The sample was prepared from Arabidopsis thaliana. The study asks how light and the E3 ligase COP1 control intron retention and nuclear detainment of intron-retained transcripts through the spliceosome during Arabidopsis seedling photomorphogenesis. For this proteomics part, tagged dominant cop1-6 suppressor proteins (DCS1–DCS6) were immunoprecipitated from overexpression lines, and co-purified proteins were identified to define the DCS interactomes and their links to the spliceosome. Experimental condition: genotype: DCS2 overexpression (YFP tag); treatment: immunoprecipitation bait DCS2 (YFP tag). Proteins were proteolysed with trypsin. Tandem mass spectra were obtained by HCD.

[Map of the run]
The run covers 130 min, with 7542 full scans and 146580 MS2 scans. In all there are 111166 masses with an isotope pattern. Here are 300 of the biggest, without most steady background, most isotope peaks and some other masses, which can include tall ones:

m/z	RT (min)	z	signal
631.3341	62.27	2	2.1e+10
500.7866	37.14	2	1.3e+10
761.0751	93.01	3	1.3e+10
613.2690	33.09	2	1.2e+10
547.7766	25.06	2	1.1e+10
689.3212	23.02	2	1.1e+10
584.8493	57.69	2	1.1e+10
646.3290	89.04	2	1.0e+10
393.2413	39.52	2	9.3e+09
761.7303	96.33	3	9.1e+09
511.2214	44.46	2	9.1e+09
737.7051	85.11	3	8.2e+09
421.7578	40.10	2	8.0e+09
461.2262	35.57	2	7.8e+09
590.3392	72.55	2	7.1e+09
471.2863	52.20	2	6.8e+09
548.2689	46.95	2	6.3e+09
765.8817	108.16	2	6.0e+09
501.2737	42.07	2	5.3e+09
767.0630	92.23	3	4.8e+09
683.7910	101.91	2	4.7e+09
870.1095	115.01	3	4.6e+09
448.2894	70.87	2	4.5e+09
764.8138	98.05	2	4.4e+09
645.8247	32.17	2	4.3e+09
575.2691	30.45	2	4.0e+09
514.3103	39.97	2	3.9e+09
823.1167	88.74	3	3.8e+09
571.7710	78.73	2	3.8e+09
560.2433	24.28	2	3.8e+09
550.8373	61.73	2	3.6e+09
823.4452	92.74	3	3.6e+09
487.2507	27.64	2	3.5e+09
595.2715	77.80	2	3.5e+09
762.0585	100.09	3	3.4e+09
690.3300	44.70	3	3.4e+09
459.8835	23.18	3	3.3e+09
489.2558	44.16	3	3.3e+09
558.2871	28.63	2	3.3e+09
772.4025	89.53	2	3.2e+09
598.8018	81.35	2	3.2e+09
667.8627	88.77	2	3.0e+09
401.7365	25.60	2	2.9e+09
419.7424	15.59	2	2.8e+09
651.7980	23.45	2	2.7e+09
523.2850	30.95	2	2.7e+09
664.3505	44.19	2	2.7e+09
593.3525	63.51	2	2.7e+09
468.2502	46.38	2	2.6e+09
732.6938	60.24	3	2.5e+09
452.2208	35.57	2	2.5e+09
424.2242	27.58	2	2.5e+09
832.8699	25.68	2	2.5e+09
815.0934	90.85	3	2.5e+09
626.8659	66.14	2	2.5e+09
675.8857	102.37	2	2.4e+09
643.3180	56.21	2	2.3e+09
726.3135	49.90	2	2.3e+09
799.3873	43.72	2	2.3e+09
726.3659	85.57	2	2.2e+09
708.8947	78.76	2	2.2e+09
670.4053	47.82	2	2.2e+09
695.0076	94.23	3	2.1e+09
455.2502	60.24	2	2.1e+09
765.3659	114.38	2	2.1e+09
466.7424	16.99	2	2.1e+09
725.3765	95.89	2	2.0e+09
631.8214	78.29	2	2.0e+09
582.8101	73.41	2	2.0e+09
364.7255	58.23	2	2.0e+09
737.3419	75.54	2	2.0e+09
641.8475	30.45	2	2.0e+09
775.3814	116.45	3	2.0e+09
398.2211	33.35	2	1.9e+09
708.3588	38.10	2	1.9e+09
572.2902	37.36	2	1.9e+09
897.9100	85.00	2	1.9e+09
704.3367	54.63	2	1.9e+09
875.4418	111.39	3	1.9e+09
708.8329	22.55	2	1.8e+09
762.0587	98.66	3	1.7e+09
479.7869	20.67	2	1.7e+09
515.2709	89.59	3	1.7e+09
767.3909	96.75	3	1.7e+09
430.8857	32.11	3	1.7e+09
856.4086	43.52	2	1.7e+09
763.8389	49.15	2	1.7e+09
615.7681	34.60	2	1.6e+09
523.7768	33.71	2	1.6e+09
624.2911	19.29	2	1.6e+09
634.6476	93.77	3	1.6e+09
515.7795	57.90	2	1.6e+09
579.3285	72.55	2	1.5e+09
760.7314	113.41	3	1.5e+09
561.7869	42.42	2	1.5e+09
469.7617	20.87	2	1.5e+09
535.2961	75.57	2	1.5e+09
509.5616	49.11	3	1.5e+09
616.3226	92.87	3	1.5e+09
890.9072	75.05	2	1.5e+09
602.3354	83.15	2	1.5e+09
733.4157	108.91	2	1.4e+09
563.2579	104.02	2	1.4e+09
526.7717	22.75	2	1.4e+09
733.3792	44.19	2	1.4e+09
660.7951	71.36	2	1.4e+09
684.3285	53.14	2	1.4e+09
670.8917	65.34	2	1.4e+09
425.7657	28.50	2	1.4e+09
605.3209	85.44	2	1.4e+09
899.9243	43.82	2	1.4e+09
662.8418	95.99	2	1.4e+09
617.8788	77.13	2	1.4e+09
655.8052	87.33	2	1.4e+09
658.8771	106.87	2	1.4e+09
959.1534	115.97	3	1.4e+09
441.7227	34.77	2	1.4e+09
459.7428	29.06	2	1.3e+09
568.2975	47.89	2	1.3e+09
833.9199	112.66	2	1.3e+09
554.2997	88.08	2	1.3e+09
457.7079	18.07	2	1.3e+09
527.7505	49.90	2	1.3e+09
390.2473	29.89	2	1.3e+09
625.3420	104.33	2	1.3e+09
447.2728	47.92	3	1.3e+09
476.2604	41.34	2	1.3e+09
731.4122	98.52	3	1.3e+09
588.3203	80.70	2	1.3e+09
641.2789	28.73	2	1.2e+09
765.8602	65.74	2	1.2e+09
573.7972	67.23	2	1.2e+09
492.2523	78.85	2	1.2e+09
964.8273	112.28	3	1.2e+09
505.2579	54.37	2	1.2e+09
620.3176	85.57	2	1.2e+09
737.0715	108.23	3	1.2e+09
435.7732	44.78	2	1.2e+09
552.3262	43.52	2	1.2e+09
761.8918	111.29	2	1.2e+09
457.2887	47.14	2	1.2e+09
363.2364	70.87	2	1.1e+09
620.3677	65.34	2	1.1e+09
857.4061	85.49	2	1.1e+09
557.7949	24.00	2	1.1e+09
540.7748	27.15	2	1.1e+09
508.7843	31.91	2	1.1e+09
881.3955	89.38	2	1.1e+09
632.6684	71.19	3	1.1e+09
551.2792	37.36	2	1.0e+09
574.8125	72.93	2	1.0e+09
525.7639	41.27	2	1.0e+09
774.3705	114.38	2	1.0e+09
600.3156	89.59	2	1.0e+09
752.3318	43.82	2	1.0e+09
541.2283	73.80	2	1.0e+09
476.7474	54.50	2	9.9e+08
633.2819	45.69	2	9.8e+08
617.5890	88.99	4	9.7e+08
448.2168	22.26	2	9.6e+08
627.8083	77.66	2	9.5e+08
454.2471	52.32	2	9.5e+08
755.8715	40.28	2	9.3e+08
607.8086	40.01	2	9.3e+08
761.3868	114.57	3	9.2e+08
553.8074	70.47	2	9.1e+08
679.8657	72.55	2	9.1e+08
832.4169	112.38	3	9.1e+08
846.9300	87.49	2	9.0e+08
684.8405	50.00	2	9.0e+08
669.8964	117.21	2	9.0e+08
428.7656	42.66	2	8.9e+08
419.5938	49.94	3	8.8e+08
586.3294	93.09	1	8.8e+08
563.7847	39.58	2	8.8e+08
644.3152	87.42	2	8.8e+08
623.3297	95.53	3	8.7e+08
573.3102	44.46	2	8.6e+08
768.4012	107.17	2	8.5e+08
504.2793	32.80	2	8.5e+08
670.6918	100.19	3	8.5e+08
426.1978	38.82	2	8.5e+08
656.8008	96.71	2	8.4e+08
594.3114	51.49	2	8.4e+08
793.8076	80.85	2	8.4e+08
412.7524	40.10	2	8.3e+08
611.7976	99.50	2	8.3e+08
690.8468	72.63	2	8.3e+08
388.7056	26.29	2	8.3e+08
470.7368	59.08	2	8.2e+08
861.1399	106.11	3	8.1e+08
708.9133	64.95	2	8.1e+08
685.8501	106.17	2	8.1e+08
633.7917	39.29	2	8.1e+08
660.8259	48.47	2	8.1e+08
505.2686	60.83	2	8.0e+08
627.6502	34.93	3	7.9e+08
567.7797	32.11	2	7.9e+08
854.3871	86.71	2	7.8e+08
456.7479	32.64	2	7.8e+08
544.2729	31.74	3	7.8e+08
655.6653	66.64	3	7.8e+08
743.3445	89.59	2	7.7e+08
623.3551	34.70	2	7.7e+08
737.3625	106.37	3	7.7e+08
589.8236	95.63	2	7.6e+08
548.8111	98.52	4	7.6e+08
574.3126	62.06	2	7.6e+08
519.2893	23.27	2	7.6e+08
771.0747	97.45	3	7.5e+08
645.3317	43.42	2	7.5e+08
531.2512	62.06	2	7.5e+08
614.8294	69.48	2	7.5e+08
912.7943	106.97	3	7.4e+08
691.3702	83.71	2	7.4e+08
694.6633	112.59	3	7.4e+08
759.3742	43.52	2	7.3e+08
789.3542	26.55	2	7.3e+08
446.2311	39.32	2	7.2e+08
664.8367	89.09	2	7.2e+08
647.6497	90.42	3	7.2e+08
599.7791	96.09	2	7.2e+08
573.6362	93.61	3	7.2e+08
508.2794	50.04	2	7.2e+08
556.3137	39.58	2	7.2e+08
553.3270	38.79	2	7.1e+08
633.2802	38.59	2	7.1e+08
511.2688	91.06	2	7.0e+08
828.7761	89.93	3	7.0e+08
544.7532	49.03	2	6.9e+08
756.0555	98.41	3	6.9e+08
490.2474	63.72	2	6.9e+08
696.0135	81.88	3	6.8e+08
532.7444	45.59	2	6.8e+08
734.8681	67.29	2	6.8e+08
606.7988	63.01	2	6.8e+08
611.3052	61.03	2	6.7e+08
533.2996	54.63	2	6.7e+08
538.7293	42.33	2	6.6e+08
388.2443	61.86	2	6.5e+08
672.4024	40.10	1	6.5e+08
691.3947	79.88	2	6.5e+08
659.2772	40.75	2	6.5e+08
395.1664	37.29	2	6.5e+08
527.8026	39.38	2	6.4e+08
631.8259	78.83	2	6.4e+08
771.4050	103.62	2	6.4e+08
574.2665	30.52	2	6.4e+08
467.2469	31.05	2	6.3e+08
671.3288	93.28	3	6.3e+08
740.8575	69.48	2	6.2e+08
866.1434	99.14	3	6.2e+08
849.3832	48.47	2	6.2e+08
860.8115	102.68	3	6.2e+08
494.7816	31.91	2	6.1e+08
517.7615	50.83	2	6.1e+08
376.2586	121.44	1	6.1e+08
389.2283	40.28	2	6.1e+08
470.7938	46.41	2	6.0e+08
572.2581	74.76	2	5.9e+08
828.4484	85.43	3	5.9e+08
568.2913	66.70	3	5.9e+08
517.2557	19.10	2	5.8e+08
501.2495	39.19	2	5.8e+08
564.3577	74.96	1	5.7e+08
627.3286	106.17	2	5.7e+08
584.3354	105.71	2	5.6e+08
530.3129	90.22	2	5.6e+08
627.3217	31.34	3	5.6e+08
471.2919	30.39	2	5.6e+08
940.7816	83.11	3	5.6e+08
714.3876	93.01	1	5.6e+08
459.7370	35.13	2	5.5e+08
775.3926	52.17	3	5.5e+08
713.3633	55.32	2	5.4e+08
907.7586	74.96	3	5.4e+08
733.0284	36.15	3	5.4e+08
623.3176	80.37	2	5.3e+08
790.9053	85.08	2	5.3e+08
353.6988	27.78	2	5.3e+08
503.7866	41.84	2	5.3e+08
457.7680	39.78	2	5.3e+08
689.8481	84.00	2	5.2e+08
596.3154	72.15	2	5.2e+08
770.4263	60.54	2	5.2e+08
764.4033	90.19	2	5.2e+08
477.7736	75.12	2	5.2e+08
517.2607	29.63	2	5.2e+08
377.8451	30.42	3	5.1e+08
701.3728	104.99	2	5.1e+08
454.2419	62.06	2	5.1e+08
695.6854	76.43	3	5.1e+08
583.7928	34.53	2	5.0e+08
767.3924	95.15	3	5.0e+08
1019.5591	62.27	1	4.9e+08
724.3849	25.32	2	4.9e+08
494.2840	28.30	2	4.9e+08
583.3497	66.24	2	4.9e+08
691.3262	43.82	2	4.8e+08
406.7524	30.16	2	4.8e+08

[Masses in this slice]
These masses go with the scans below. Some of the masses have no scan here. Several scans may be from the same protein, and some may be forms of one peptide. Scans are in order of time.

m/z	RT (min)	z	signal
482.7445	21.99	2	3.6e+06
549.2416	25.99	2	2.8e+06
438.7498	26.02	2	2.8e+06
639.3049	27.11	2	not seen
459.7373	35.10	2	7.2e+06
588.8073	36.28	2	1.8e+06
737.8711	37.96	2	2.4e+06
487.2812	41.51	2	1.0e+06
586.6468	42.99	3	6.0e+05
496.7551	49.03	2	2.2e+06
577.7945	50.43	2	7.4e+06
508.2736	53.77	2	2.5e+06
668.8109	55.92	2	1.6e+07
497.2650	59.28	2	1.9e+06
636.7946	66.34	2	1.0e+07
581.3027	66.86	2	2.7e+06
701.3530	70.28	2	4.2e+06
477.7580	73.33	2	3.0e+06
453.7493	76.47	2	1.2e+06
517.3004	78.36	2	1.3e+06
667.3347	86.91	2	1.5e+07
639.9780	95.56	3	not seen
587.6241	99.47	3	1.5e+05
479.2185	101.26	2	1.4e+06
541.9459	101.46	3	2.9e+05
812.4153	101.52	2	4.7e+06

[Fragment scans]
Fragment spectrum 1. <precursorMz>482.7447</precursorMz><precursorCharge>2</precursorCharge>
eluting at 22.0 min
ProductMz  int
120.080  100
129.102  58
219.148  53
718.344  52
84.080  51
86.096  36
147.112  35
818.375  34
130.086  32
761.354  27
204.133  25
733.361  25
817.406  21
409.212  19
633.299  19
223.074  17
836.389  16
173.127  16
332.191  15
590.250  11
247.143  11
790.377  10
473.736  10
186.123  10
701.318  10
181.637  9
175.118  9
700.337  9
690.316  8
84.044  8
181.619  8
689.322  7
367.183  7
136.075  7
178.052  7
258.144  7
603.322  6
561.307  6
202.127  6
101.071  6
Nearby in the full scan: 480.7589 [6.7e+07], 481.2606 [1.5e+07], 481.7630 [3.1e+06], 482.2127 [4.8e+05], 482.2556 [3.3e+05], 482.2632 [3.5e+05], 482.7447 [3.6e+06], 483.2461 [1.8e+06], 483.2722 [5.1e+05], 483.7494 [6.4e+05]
Interpreted peaks: 147.112 -> y1, 204.133 -> y2, 332.191 -> y4, 603.322 -> y6, 718.344 -> y7, 817.406 -> y8, 409.212 -> y8^2, 247.143 -> b2, 633.299 -> b5, 690.316 -> b6, 761.354 -> b7, 818.375 -> b8, 129.102 -> y1-H2O, 130.086 -> y1-NH3, 186.123 -> y2-H2O, 258.144 -> y3-NH3, 700.337 -> y7-H2O, 701.318 -> y7-NH3, 219.148 -> a2, 733.361 -> a7, 790.377 -> a8, 473.736 -> parent-H2O^2, 84.080 -> Imm-K-NH3, 120.080 -> Imm-F
First choice: FVDRDGAGK
Match probability: 99%
Source protein: Glyceraldehyde-3-phosphate dehydrogenase GAPA2, chloroplastic (GAPA2, Q9LPW0)

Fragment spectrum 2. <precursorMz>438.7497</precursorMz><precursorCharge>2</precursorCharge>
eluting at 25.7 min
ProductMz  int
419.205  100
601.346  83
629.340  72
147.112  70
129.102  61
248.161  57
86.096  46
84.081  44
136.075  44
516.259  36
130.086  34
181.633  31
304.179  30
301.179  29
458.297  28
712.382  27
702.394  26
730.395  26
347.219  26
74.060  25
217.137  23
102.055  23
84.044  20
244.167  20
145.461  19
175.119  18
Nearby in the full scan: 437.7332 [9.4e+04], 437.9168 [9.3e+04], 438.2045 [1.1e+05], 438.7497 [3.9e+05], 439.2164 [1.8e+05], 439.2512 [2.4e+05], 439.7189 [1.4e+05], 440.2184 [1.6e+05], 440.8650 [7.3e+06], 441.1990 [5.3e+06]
Interpreted peaks: 147.112 -> y1, 248.161 -> y2, 458.297 -> y4, 304.179 -> b2, 419.205 -> b3, 516.259 -> b4, 629.340 -> b5, 730.395 -> b6, 129.102 -> y1-H2O, 130.086 -> y1-NH3, 712.382 -> b6-H2O, 601.346 -> a5, 702.394 -> a6, 74.060 -> Imm-T, 84.081 -> Imm-K-NH3, 86.096 -> Imm-L/I
First choice: FRDPITK
Match probability: 99%
Source protein: hypothetical protein (At5g20140, A0A654G2X2)

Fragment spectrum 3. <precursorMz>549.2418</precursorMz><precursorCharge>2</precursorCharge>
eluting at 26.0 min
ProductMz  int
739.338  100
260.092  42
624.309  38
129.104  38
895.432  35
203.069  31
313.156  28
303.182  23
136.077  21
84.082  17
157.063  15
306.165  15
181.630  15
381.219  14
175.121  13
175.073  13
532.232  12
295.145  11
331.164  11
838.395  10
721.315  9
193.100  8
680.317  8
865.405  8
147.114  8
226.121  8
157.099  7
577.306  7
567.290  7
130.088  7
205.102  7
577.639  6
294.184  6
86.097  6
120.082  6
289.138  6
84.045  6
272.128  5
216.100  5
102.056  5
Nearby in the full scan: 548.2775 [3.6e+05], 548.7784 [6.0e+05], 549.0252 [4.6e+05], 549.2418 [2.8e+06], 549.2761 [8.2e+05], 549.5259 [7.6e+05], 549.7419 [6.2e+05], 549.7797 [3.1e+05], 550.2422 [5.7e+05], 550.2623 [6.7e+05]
Interpreted peaks: 147.114 -> y1, 294.184 -> y2, 381.219 -> y3, 567.290 -> y5, 624.309 -> y6, 739.338 -> y7, 838.395 -> y8, 895.432 -> y9, 203.069 -> b2, 260.092 -> b3, 129.104 -> y1-H2O, 130.088 -> y1-NH3, 721.315 -> y7-H2O, 175.073 -> a2, 157.099 -> GV internal, 272.128 -> DGV internal, 84.045 -> Imm-E-H2O, 84.082 -> Imm-K-NH3, 102.056 -> Imm-E, 120.082 -> Imm-F
First choice: SDGVDGGESFK
Match probability: 95%
Source protein: Polyadenylate-binding protein-interacting protein 11 (CID11, Q9LPI5)

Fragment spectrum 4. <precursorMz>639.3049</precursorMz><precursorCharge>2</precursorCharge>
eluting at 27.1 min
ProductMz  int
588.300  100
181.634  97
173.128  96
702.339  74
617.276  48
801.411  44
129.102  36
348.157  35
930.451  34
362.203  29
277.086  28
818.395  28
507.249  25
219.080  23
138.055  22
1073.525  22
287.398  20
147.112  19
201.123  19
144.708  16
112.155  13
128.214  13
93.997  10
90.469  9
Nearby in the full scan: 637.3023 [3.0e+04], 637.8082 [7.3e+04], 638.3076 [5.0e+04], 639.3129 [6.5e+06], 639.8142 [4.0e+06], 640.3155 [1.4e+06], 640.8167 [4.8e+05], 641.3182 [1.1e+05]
Interpreted peaks: 147.112 -> y1, 362.203 -> y3, 588.300 -> y5, 702.339 -> y6, 801.411 -> y7, 930.451 -> y8, 201.123 -> b2, 348.157 -> b3, 129.102 -> y1-H2O, 173.128 -> a2, 277.086 -> M[+15.9949]E internal
First choice: SIM[+15.9949]EVNPETNK
Match probability: 99%
Source protein: hypothetical protein (At5g20140, A0A654G2X2)

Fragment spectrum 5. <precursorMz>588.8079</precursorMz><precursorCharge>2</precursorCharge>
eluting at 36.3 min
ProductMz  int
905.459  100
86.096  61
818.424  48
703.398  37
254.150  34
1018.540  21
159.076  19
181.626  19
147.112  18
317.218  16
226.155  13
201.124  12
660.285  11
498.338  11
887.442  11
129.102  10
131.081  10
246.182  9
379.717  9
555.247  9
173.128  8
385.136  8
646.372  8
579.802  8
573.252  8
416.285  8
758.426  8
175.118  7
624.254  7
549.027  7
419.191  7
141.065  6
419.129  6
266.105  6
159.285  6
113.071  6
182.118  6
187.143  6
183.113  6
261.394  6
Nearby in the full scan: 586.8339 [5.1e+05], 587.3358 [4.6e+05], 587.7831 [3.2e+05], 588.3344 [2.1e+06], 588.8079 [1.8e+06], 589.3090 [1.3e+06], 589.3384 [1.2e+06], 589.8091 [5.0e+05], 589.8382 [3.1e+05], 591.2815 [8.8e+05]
Interpreted peaks: 147.112 -> y1, 246.182 -> y2, 317.218 -> y3, 416.285 -> y4, 646.372 -> y6, 703.398 -> y7, 818.424 -> y8, 905.459 -> y9, 1018.540 -> y10, 159.076 -> b2, 129.102 -> y1-H2O, 887.442 -> y9-H2O, 141.065 -> b2-H2O, 254.150 -> b3-H2O, 131.081 -> a2, 579.802 -> parent-H2O^2, 173.128 -> LS-CO internal, 183.113 -> LS-H2O internal, 201.124 -> LS internal, 86.096 -> Imm-L/I
First choice: GTLSDGTEVAVK
Match probability: 99%
Source protein: Cysteine-rich receptor-like protein kinase 10 (CRK10, Q8GYA4)

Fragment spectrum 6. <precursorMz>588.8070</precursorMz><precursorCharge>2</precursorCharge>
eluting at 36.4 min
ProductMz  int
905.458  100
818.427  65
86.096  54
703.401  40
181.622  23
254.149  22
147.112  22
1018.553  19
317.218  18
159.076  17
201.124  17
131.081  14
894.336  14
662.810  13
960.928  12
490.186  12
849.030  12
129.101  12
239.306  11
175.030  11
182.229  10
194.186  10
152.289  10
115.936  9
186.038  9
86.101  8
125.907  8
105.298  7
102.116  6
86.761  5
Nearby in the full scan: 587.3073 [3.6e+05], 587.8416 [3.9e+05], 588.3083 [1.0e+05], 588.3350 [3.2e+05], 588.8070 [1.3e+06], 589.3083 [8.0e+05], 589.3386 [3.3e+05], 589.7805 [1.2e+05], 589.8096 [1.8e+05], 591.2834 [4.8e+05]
The same precursor as scan 5 and at about the same time. The peaks in common include that scan's b2, y1, y3, y7, y8, y9 and y10.
Interpreted peaks: 147.112 -> y1, 317.218 -> y3, 703.401 -> y7, 818.427 -> y8, 905.458 -> y9, 1018.553 -> y10, 159.076 -> b2, 129.101 -> y1-H2O, 254.149 -> b3-H2O, 131.081 -> a2, 201.124 -> LS internal, 86.096 -> Imm-L/I
First choice: GTLSDGTEVAVK
Match probability: 99%
Source protein: Cysteine-rich receptor-like protein kinase 10 (CRK10, Q8GYA4)

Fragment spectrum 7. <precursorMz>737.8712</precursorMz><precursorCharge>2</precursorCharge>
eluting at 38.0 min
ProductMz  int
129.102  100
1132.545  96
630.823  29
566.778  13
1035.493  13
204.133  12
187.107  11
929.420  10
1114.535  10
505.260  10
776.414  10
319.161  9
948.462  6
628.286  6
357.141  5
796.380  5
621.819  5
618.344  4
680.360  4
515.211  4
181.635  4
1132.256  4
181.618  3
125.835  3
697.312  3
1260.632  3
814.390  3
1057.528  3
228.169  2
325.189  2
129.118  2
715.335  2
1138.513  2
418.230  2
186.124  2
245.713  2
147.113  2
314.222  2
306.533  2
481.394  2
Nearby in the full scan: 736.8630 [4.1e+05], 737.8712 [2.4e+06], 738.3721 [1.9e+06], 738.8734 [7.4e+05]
Interpreted peaks: 147.113 -> y1, 204.133 -> y2, 319.161 -> y3, 418.230 -> y4, 505.260 -> y5, 618.344 -> y6, 776.414 -> y8, 948.462 -> y10, 1035.493 -> y11, 1132.545 -> y12, 566.778 -> y12^2, 1260.632 -> y13, 630.823 -> y13^2, 680.360 -> y14^2, 129.102 -> y1-H2O, 186.124 -> y2-H2O, 1114.535 -> y12-H2O, 621.819 -> y13-H2O^2, 325.189 -> b3-H2O, 187.107 -> a2, 228.169 -> VK internal, 357.141 -> PSGD internal, 515.211 -> PSGDSA internal
First choice: DVKPSGDSALSVDGK
Match probability: 99%
Source protein: Glyceraldehyde-3-phosphate dehydrogenase GAPA2, chloroplastic (GAPA2, Q9LPW0)

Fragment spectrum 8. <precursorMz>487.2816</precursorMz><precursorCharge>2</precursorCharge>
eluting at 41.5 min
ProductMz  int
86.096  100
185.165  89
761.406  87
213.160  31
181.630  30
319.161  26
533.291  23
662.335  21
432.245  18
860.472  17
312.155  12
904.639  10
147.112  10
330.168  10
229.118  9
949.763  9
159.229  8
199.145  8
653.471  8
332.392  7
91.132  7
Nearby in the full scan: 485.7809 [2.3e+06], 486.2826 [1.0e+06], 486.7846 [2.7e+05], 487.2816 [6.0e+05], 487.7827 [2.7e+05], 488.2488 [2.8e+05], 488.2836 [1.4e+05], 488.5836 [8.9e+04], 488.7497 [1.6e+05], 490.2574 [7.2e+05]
Interpreted peaks: 147.112 -> y1, 319.161 -> y3, 432.245 -> y4, 533.291 -> y5, 662.335 -> y6, 761.406 -> y7, 860.472 -> y8, 213.160 -> b2, 185.165 -> a2, 199.145 -> VV internal, 229.118 -> VE internal, 312.155 -> VET-H2O internal, 330.168 -> VET internal, 86.096 -> Imm-L/I
First choice: IVVETIGDK
Match probability: 99%
Source protein: hypothetical protein (At5g20140, A0A654G2X2)

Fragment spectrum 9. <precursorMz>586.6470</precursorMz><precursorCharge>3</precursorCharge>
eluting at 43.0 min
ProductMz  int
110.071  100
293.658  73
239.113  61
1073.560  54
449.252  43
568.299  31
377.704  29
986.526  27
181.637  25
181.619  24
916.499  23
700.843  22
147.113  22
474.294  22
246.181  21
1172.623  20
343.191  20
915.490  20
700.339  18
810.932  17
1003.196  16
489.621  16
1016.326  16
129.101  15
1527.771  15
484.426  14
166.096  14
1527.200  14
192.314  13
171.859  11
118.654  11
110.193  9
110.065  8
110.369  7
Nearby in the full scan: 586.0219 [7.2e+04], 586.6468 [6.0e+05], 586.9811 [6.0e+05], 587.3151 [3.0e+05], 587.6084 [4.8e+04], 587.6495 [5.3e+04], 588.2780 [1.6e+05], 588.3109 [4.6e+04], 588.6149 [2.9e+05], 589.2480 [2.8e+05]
Interpreted peaks: 147.113 -> y1, 246.181 -> y2, 474.294 -> y4, 915.490 -> y9, 986.526 -> y10, 1073.560 -> y11, 1172.623 -> y12, 810.932 -> y16^2, 239.113 -> b2, 449.252 -> b4, 293.658 -> b5^2, 343.191 -> b6^2, 700.339 -> b14^2, 129.101 -> y1-H2O, 568.299 -> b5-H2O, 377.704 -> b7-H2O^2, 110.071 -> Imm-H, 700.843 -> b14^2 iso1, 916.499 -> y9 iso1
First choice: HTPLHVSAGNGNVDIVK
Match probability: 99%
Source protein: AAA-type ATPase family protein / ankyrin repeat family protein (At3g24530, Q9C5C7)

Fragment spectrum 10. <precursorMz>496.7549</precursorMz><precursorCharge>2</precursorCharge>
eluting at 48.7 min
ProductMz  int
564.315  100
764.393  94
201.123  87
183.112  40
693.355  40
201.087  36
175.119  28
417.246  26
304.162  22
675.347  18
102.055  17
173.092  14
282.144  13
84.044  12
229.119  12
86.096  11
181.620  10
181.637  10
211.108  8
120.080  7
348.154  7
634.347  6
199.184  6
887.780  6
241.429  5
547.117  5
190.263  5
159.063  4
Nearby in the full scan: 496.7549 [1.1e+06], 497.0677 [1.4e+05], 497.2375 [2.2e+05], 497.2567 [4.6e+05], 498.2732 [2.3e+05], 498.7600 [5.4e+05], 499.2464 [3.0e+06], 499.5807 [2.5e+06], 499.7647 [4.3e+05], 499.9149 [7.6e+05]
Interpreted peaks: 175.119 -> y1, 304.162 -> y2, 417.246 -> y3, 564.315 -> y4, 693.355 -> y5, 764.393 -> y6, 229.119 -> b2, 675.347 -> y5-H2O, 211.108 -> b2-H2O, 282.144 -> b3-H2O, 102.055 -> a1, 201.123 -> a2, 173.092 -> AE-CO internal, 201.087 -> AE internal, 348.154 -> AEF internal, 84.044 -> Imm-E-H2O, 86.096 -> Imm-L/I, 120.080 -> Imm-F
First choice: EVAEFIER
Match probability: 99%
Source protein: Glutamate--glyoxylate aminotransferase 2 (GGAT2, Q9S7E9)

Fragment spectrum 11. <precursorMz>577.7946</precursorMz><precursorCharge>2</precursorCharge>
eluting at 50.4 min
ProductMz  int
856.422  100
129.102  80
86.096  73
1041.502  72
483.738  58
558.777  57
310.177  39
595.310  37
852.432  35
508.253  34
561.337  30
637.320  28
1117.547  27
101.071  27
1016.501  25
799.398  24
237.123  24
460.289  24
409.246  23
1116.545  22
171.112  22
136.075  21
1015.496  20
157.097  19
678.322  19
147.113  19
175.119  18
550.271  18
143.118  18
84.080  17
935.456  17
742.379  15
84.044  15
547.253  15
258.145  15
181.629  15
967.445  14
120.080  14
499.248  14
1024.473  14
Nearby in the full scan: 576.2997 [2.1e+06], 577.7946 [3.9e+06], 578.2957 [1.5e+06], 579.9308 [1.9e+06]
Interpreted peaks: 147.113 -> y1, 310.177 -> y2, 409.246 -> y3, 595.310 -> y5, 742.379 -> y6, 799.398 -> y7, 856.422 -> y8, 1041.502 -> y10, 171.112 -> b2, 129.102 -> y1-H2O, 967.445 -> y9-NH3, 483.738 -> y9-H2O^2, 1024.473 -> y10-NH3, 143.118 -> a2, 84.044 -> Imm-E-H2O, 84.080 -> Imm-K-NH3, 86.096 -> Imm-L/I, 101.071 -> Imm-Q, 120.080 -> Imm-F, 136.075 -> Imm-Y
First choice: IGQGGFGEVYK
Match probability: 50%
Other candidates: LGQGGFGEVYK 50%
Source protein: Cysteine-rich receptor-like protein kinase 10 (CRK10, Q8GYA4) (or a close relative)

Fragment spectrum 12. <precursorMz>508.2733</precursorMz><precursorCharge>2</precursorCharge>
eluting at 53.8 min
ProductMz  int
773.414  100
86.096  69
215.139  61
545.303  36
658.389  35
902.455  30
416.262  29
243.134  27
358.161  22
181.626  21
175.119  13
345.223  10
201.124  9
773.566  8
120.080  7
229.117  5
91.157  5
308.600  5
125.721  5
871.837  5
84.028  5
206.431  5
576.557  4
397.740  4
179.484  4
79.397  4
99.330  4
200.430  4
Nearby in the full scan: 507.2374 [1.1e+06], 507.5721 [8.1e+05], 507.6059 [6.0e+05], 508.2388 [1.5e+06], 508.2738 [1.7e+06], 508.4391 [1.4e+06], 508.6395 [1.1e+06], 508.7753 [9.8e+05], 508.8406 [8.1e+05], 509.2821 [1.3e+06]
Interpreted peaks: 175.119 -> y1, 345.223 -> y3, 416.262 -> y4, 545.303 -> y5, 658.389 -> y6, 773.414 -> y7, 902.455 -> y8, 243.134 -> b2, 358.161 -> b3, 215.139 -> a2, 201.124 -> DL-CO internal, 229.117 -> DL internal, 86.096 -> Imm-L/I
First choice: LEDLEAGLR
Match probability: 99%
Source protein: AAA-type ATPase family protein / ankyrin repeat family protein (At3g24530, Q9C5C7)

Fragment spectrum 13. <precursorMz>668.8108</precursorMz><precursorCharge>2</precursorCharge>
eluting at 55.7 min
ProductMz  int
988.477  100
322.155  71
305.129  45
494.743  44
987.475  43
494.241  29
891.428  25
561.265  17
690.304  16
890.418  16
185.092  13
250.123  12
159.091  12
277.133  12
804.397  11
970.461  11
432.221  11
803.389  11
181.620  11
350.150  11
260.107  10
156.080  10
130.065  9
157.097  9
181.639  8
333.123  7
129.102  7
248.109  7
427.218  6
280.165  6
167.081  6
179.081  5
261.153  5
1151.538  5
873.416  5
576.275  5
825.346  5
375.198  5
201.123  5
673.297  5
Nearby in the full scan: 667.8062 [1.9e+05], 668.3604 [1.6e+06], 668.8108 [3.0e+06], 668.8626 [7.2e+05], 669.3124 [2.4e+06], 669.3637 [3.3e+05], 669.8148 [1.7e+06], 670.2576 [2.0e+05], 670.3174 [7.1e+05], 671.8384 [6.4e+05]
Interpreted peaks: 261.153 -> y2, 375.198 -> y3, 432.221 -> y4, 561.265 -> y5, 690.304 -> y6, 803.389 -> y7, 890.418 -> y8, 987.475 -> y9, 494.241 -> y9^2, 350.150 -> b2, 129.102 -> y1-H2O, 322.155 -> a2, 427.218 -> PSIE internal, 159.091 -> Imm-W
First choice: WYPSIEEGNNK
Match probability: 99%
Source protein: UPF0603 protein At1g54780, chloroplastic (At1g54780, Q9ZVL6)

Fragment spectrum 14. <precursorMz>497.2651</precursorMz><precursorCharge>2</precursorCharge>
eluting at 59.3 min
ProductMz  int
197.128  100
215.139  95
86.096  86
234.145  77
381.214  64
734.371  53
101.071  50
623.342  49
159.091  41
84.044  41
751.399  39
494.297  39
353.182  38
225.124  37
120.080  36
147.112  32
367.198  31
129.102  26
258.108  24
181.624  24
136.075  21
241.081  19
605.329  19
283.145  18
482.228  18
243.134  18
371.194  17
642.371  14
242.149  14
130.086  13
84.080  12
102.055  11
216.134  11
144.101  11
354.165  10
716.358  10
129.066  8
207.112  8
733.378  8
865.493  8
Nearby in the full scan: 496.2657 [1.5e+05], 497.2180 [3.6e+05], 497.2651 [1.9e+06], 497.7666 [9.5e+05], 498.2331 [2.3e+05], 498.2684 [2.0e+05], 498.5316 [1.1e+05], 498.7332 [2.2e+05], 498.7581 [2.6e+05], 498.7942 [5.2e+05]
Interpreted peaks: 147.112 -> y1, 234.145 -> y2, 381.214 -> y3, 494.297 -> y4, 623.342 -> y5, 751.399 -> y6, 243.134 -> b2, 371.194 -> b3, 129.102 -> y1-H2O, 130.086 -> y1-NH3, 216.134 -> y2-H2O, 605.329 -> y5-H2O, 734.371 -> y6-NH3, 367.198 -> y6-H2O^2, 225.124 -> b2-H2O, 353.182 -> b3-H2O, 354.165 -> b3-NH3, 482.228 -> b4-H2O, 102.055 -> a1, 215.139 -> a2, 242.149 -> LQ internal, 258.108 -> QE internal, 84.044 -> Imm-E-H2O, 84.080 -> Imm-K-NH3, 86.096 -> Imm-L/I, 101.071 -> Imm-Q, 120.080 -> Imm-F
First choice: ELQELFSK
Match probability: 99%
Source protein: Polyadenylate-binding protein-interacting protein 11 (CID11, Q9LPI5)

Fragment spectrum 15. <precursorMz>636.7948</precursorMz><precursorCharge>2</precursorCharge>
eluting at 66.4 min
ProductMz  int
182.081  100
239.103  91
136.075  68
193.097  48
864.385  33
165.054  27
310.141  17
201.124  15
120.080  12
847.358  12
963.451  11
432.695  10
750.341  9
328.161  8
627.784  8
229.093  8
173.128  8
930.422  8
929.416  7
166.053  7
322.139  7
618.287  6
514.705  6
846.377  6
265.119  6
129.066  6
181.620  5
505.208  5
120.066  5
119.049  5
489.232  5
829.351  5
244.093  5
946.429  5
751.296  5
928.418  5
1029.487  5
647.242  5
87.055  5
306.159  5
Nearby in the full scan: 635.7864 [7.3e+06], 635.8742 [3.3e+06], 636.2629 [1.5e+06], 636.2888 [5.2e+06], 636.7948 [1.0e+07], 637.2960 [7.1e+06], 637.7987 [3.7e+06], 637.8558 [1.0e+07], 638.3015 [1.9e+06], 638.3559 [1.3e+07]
Interpreted peaks: 182.081 -> y1, 239.103 -> y2, 310.141 -> y3, 928.418 -> y9, 201.124 -> b2, 489.232 -> b6, 750.341 -> b8, 864.385 -> b9, 963.451 -> b10, 618.287 -> b7-H2O, 846.377 -> b9-H2O, 847.358 -> b9-NH3, 946.429 -> b10-NH3, 173.128 -> a2, 129.066 -> AG internal, 229.093 -> NN internal, 328.161 -> NNV internal, 87.055 -> Imm-N, 120.080 -> Imm-F, 136.075 -> Imm-Y
First choice: LSGSSGFNNVAGY
Match probability: 99%
Source protein: hypothetical protein (At5g20140, A0A654G2X2)

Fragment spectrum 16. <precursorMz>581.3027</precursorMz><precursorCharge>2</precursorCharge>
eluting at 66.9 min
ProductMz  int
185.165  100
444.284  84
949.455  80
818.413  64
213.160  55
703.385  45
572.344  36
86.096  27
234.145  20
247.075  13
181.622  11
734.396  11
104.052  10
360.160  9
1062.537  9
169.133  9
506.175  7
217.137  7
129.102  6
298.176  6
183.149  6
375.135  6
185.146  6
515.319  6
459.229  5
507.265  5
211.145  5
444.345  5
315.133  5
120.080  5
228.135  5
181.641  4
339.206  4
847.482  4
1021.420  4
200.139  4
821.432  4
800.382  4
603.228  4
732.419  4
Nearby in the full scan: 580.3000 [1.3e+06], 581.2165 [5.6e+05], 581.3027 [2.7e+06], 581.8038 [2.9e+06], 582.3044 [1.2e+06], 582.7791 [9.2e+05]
Interpreted peaks: 234.145 -> y2, 444.284 -> y4, 515.319 -> y5, 572.344 -> y6, 703.385 -> y7, 818.413 -> y8, 949.455 -> y9, 1062.537 -> y10, 213.160 -> b2, 459.229 -> b4, 129.102 -> y1-H2O, 185.165 -> a2, 183.149 -> PI-CO internal, 211.145 -> PI internal, 247.075 -> MD internal, 298.176 -> PIS internal, 339.206 -> GAPI internal, 360.160 -> LMD internal, 375.135 -> DMGA internal, 86.096 -> Imm-L/I, 104.052 -> Imm-M
First choice: VLMDMGAPISK
Match probability: 99%
Source protein: Glutamate--glyoxylate aminotransferase 2 (GGAT2, Q9S7E9)

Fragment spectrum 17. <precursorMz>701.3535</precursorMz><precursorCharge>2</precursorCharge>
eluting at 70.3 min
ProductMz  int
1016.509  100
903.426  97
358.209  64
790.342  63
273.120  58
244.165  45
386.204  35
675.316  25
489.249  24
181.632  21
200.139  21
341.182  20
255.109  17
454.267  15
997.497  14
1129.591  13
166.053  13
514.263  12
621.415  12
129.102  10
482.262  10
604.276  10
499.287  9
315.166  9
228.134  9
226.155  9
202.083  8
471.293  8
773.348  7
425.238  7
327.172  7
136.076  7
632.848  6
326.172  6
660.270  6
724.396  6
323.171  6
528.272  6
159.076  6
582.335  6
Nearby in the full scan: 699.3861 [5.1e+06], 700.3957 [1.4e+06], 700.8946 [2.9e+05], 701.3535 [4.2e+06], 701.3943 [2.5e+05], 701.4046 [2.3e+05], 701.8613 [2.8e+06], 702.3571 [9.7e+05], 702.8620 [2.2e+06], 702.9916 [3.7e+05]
Interpreted peaks: 244.165 -> y2, 358.209 -> y3, 489.249 -> y4, 604.276 -> y5, 675.316 -> y6, 790.342 -> y7, 903.426 -> y8, 1016.509 -> y9, 1129.591 -> y10, 159.076 -> b2, 273.120 -> b3, 386.204 -> b4, 499.287 -> b5, 129.102 -> y1-H2O, 226.155 -> y2-H2O, 341.182 -> y3-NH3, 255.109 -> b3-H2O, 482.262 -> b5-NH3, 471.293 -> a5, 200.139 -> NI-CO internal, 202.083 -> SN internal, 228.134 -> NI internal, 315.166 -> SNI internal
First choice: ASNILLDADMNPK
Match probability: 99%
Source protein: Cysteine-rich receptor-like protein kinase 10 (CRK10, Q8GYA4) (or a close relative)

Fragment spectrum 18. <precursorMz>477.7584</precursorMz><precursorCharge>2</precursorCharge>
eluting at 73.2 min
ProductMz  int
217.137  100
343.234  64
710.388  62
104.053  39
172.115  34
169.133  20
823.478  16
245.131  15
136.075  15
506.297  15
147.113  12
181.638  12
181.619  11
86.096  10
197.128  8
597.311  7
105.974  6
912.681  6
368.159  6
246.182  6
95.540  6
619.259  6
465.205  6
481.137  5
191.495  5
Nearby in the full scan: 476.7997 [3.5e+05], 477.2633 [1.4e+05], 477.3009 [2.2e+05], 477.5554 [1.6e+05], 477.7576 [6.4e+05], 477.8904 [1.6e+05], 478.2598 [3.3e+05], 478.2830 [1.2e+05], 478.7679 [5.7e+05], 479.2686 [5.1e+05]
Interpreted peaks: 147.113 -> y1, 246.182 -> y2, 343.234 -> y3, 506.297 -> y4, 710.388 -> y6, 823.478 -> y7, 245.131 -> b2, 217.137 -> a2, 169.133 -> PV-CO internal, 197.128 -> PV internal, 368.159 -> GFY internal, 86.096 -> Imm-L/I, 104.053 -> Imm-M, 136.075 -> Imm-Y
First choice: MLGFYPVK
Match probability: 99%
Source protein: Polyadenylate-binding protein-interacting protein 11 (CID11, Q9LPI5) (or a close relative)

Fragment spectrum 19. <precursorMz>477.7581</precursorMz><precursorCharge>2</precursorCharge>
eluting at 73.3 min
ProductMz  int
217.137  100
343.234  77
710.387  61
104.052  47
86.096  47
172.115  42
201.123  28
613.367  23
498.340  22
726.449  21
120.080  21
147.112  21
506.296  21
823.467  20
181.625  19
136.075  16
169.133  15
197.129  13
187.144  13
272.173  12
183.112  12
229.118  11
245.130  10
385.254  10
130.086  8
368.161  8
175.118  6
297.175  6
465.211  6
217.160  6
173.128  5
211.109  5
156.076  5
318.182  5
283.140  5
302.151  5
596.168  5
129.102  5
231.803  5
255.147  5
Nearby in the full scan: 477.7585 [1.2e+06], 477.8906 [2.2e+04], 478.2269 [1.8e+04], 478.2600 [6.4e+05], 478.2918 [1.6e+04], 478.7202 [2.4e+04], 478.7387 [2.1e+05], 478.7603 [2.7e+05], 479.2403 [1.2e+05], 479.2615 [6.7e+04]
Same precursor as scan 18 and at about the same time. Shared peaks include scan 18's b2, y1, y3, y4, y6 and y7.
Interpreted peaks: 147.112 -> y1, 343.234 -> y3, 506.296 -> y4, 710.387 -> y6, 823.467 -> y7, 245.130 -> b2, 302.151 -> b3, 129.102 -> y1-H2O, 130.086 -> y1-NH3, 217.137 -> a2, 169.133 -> PV-CO internal, 197.129 -> PV internal, 318.182 -> LGF internal, 368.161 -> GFY internal, 465.211 -> GFYP internal, 86.096 -> Imm-L/I, 104.052 -> Imm-M, 120.080 -> Imm-F, 136.075 -> Imm-Y
First choice: MLGFYPVK
Match probability: 99%
Source protein: Polyadenylate-binding protein-interacting protein 11 (CID11, Q9LPI5) (or a close relative)

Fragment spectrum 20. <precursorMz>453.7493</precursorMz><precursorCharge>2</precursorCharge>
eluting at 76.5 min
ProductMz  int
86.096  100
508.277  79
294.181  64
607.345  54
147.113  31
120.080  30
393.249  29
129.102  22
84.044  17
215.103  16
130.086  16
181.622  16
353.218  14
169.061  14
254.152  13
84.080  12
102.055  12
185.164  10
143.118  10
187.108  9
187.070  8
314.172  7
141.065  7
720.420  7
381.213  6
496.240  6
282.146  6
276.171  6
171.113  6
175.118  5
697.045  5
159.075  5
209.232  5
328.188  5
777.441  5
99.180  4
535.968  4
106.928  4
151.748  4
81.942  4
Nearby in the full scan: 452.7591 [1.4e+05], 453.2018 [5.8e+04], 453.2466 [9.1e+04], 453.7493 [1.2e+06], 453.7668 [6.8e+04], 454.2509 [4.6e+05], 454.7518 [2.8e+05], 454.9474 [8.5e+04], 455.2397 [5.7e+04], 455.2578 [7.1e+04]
Interpreted peaks: 147.113 -> y1, 294.181 -> y2, 393.249 -> y3, 508.277 -> y4, 607.345 -> y5, 187.070 -> b2, 129.102 -> y1-H2O, 130.086 -> y1-NH3, 276.171 -> y2-H2O, 169.061 -> b2-H2O, 282.146 -> b3-H2O, 381.213 -> b4-H2O, 496.240 -> b5-H2O, 102.055 -> a1, 159.075 -> a2, 143.118 -> GL-CO internal, 171.113 -> GL internal, 187.108 -> VD-CO internal, 215.103 -> VD internal, 314.172 -> VDV internal, 328.188 -> LVD internal, 84.044 -> Imm-E-H2O, 84.080 -> Imm-K-NH3, 86.096 -> Imm-L/I, 120.080 -> Imm-F
First choice: EGLVDVFK
Match probability: 99%
Source protein: hypothetical protein (At5g20140, A0A654G2X2)

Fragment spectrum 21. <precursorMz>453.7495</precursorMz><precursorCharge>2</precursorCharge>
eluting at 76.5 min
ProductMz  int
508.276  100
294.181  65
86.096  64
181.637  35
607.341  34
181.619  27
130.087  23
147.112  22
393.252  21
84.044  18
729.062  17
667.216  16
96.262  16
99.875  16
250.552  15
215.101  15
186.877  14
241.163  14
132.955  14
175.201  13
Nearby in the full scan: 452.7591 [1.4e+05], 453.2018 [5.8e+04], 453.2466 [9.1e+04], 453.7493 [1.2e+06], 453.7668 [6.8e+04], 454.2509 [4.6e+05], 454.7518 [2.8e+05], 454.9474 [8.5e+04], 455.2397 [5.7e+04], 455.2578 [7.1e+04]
The same precursor as scan 20 and at about the same time. Recurring here: scan 20's y1, y2, y3, y4 and y5.
Interpreted peaks: 147.112 -> y1, 294.181 -> y2, 393.252 -> y3, 508.276 -> y4, 607.341 -> y5, 130.087 -> y1-NH3, 215.101 -> VD internal, 84.044 -> Imm-E-H2O, 86.096 -> Imm-L/I
First choice: EGLVDVFK
Match probability: 99%
Source protein: hypothetical protein (At5g20140, A0A654G2X2)

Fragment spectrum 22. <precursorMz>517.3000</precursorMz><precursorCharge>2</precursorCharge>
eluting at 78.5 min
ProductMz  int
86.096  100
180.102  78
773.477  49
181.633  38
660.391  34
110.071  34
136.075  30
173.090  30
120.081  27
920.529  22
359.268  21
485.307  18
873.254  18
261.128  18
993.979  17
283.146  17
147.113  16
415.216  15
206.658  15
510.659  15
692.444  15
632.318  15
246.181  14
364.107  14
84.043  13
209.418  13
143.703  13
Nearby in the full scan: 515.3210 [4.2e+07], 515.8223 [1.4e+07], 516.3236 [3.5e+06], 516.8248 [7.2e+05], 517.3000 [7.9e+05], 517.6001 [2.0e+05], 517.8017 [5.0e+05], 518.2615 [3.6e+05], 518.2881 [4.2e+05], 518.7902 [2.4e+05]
Interpreted peaks: 147.113 -> y1, 246.181 -> y2, 359.268 -> y3, 660.391 -> y6, 773.477 -> y7, 920.529 -> y8, 261.128 -> b2, 485.307 -> parent-CH4SO^2, 415.216 -> LSDV internal, 86.096 -> Imm-L/I
First choice: IM[+15.9949]LSDVLVK
Match probability: 99%
Source protein: Palmitoyl-monogalactosyldiacylglycerol delta-7 desaturase, chloroplastic (ADS3, Q949X0)

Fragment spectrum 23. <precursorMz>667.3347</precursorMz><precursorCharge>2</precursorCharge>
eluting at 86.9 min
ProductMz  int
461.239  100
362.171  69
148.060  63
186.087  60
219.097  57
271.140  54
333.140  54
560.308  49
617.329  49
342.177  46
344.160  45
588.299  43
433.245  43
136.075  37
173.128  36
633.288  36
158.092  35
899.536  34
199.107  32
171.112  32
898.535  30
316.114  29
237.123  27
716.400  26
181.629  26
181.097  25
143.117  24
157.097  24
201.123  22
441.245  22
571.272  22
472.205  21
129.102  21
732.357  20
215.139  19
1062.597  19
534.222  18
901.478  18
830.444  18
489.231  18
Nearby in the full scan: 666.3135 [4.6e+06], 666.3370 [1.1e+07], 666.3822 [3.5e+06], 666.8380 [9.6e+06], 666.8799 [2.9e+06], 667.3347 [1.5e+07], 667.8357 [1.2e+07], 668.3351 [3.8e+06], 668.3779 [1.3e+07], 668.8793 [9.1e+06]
Interpreted peaks: 148.060 -> y1, 219.097 -> y2, 333.140 -> y3, 489.231 -> y5, 588.299 -> y6, 316.114 -> y3-NH3, 472.205 -> y5-NH3, 571.272 -> y6-NH3, 271.140 -> GVN internal, 342.177 -> GVNA internal, 344.160 -> PTY-H2O internal, 362.171 -> PTY internal, 461.239 -> PTYV internal, 560.308 -> PTYVV internal, 617.329 -> PTYVVG internal, 136.075 -> Imm-Y
First choice: GDIPTYVVGVNAE
Match probability: 85%
Other candidates: none of these 15%
Source protein: Glyceraldehyde-3-phosphate dehydrogenase GAPA2, chloroplastic (GAPA2, Q9LPW0)

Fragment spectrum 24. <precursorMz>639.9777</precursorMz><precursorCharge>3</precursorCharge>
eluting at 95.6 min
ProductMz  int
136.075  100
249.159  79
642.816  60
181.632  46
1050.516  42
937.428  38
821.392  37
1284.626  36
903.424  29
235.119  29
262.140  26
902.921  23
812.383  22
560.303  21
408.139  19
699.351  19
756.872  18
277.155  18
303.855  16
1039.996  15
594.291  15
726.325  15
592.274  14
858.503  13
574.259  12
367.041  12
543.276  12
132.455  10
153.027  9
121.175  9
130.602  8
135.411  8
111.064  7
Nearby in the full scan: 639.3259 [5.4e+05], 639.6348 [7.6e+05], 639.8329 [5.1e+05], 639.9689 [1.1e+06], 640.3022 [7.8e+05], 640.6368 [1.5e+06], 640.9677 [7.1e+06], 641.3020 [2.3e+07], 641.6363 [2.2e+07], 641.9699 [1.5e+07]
Interpreted peaks: 262.140 -> y2, 560.303 -> y5, 937.428 -> y8, 1050.516 -> y9, 594.291 -> y10^2, 1284.626 -> y11, 642.816 -> y11^2, 699.351 -> y12^2, 756.872 -> y13^2, 821.392 -> y14^2, 902.921 -> y15^2, 277.155 -> b2, 543.276 -> y5-NH3, 812.383 -> y14-H2O^2, 249.159 -> a2, 235.119 -> PH internal, 408.139 -> YED internal, 136.075 -> Imm-Y, 903.424 -> y15^2 iso1
First choice: LYEDLPHLFDDQGIDK
Match probability: 99%
Source protein: hypothetical protein (At5g20140, A0A654G2X2)

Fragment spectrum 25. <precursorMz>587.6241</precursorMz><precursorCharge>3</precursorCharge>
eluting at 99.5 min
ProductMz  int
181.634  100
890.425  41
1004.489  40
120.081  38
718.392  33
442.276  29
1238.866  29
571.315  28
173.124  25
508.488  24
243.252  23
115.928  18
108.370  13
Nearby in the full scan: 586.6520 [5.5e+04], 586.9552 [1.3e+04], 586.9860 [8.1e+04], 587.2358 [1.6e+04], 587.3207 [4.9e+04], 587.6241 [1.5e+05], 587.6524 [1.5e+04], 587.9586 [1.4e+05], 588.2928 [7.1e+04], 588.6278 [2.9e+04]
Interpreted peaks: 442.276 -> y4, 571.315 -> y5, 718.392 -> y6, 890.425 -> y8, 1004.489 -> y9, 120.081 -> Imm-F
First choice: FNDGLLPNGDFELGPR
Match probability: 90%
Source protein: Protein BIIDXI (BDX, Q8LAR0)

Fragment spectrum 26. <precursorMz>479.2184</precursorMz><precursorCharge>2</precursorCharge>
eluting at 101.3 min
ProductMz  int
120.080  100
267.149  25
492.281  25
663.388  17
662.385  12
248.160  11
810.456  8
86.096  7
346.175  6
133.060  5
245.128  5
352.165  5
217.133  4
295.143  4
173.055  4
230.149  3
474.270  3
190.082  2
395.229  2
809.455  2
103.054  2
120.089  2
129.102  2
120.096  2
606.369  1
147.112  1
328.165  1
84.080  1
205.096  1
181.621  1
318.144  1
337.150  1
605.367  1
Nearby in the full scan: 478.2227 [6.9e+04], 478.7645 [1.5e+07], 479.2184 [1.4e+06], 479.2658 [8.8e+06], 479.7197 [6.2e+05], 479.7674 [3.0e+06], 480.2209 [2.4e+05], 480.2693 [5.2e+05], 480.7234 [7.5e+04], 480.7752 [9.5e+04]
Interpreted peaks: none made
First choice: none found

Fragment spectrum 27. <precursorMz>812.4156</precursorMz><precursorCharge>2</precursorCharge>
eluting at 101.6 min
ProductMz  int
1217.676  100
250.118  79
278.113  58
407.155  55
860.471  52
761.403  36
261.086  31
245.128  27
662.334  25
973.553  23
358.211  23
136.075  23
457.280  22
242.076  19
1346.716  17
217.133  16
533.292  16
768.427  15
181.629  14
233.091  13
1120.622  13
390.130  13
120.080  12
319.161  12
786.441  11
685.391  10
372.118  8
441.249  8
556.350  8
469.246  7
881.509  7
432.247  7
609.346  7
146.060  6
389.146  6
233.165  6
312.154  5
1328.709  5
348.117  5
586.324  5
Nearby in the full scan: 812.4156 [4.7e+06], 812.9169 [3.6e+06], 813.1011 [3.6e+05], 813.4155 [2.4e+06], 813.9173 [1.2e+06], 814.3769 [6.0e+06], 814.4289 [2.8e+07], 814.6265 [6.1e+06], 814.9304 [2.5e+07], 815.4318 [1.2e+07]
Relative to scan 8, this peptide measures about 650.27 Da heavier. Shared peaks include scan 8's y3, y4, y5, y6, y7 and y8.
Interpreted peaks: 319.161 -> y3, 432.247 -> y4, 533.292 -> y5, 662.334 -> y6, 761.403 -> y7, 860.471 -> y8, 973.553 -> y9, 1120.622 -> y10, 1217.676 -> y11, 609.346 -> y11^2, 1346.716 -> y12, 278.113 -> b2, 407.155 -> b3, 1328.709 -> y12-H2O, 261.086 -> b2-NH3, 389.146 -> b3-H2O, 390.130 -> b3-NH3, 250.118 -> a2, 217.133 -> PF-CO internal, 245.128 -> PF internal, 358.211 -> PFI internal, 457.280 -> PFIV internal, 556.350 -> PFIVV internal, 685.391 -> PFIVVE internal, 120.080 -> Imm-F, 136.075 -> Imm-Y
First choice: NYEPFIVVETIGDK
Match probability: 99%
Source protein: hypothetical protein (At5g20140, A0A654G2X2)

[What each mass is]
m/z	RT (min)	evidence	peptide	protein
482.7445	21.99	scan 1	FVDRDGAGK	GAPA2
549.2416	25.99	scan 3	SDGVDGGESFK	CID11
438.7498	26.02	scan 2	FRDPITK	hypothetical protein (A0A654G2X2)
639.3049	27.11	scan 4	SIM[+15.9949]EVNPETNK	hypothetical protein (A0A654G2X2)
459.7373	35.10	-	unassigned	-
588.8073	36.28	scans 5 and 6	GTLSDGTEVAVK	CRK10
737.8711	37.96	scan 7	DVKPSGDSALSVDGK	GAPA2
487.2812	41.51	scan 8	IVVETIGDK	hypothetical protein (A0A654G2X2)
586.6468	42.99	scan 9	HTPLHVSAGNGNVDIVK	AAA-type ATPase family protein / ankyrin repeat family protein (Q9C5C7)
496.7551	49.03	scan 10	EVAEFIER	GGAT2
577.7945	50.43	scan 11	IGQGGFGEVYK (I or L uncertain)	CRK10 (or a close relative)
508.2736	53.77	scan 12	LEDLEAGLR	AAA-type ATPase family protein / ankyrin repeat family protein (Q9C5C7)
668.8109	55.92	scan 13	WYPSIEEGNNK	At1g54780
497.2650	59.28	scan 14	ELQELFSK	CID11
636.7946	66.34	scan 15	LSGSSGFNNVAGY	hypothetical protein (A0A654G2X2)
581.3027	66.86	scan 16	VLMDMGAPISK	GGAT2
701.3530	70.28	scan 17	ASNILLDADMNPK	CRK10 (or a close relative)
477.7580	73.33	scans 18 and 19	MLGFYPVK	CID11 (or a close relative)
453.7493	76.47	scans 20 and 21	EGLVDVFK	hypothetical protein (A0A654G2X2)
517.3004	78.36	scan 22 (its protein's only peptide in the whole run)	IM[+15.9949]LSDVLVK	ADS3 (rests on one peptide)
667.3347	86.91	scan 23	GDIPTYVVGVNAE	GAPA2
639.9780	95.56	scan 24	LYEDLPHLFDDQGIDK	hypothetical protein (A0A654G2X2)
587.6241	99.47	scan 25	FNDGLLPNGDFELGPR	BDX
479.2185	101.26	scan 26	unassigned	-
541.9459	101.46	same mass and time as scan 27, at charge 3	NYEPFIVVETIGDK	hypothetical protein (A0A654G2X2)
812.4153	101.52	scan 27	NYEPFIVVETIGDK	hypothetical protein (A0A654G2X2)

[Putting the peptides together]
- Scans 1, 7 and 23: 3 peptides of Glyceraldehyde-3-phosphate dehydrogenase GAPA2, chloroplastic (GAPA2, Q9LPW0). These scans cover residues 121-135, 165-173 and 190-202 of its 399 residues.
- Scans 2, 4, 8, 15, 20, 21, 24 and 27: 7 peptides of hypothetical protein (At5g20140, A0A654G2X2). These scans cover residues 68-83, 92-98, 158-168, 188-195 and 223-249 of its 378 residues.
- Scans 3, 14, 18 and 19: 3 peptides of Polyadenylate-binding protein-interacting protein 11 (CID11, Q9LPI5). These scans cover residues 70-80, 85-92 and 235-242 of its 358 residues. 1 of the peptides could also come from a close relative.
- Scans 5, 6, 11 and 17: 3 peptides of Cysteine-rich receptor-like protein kinase 10 (CRK10, Q8GYA4). These scans cover residues 354-376 and 476-488 of its 669 residues. 2 of the peptides could also come from a close relative.
- Scans 9 and 12: 2 peptides of AAA-type ATPase family protein / ankyrin repeat family protein (At3g24530, Q9C5C7). These scans cover residues 51-67 and 469-477 of its 481 residues.
- Scans 10 and 16: 2 peptides of Glutamate--glyoxylate aminotransferase 2 (GGAT2, Q9S7E9). These scans cover residues 115-122 and 269-279 of its 481 residues.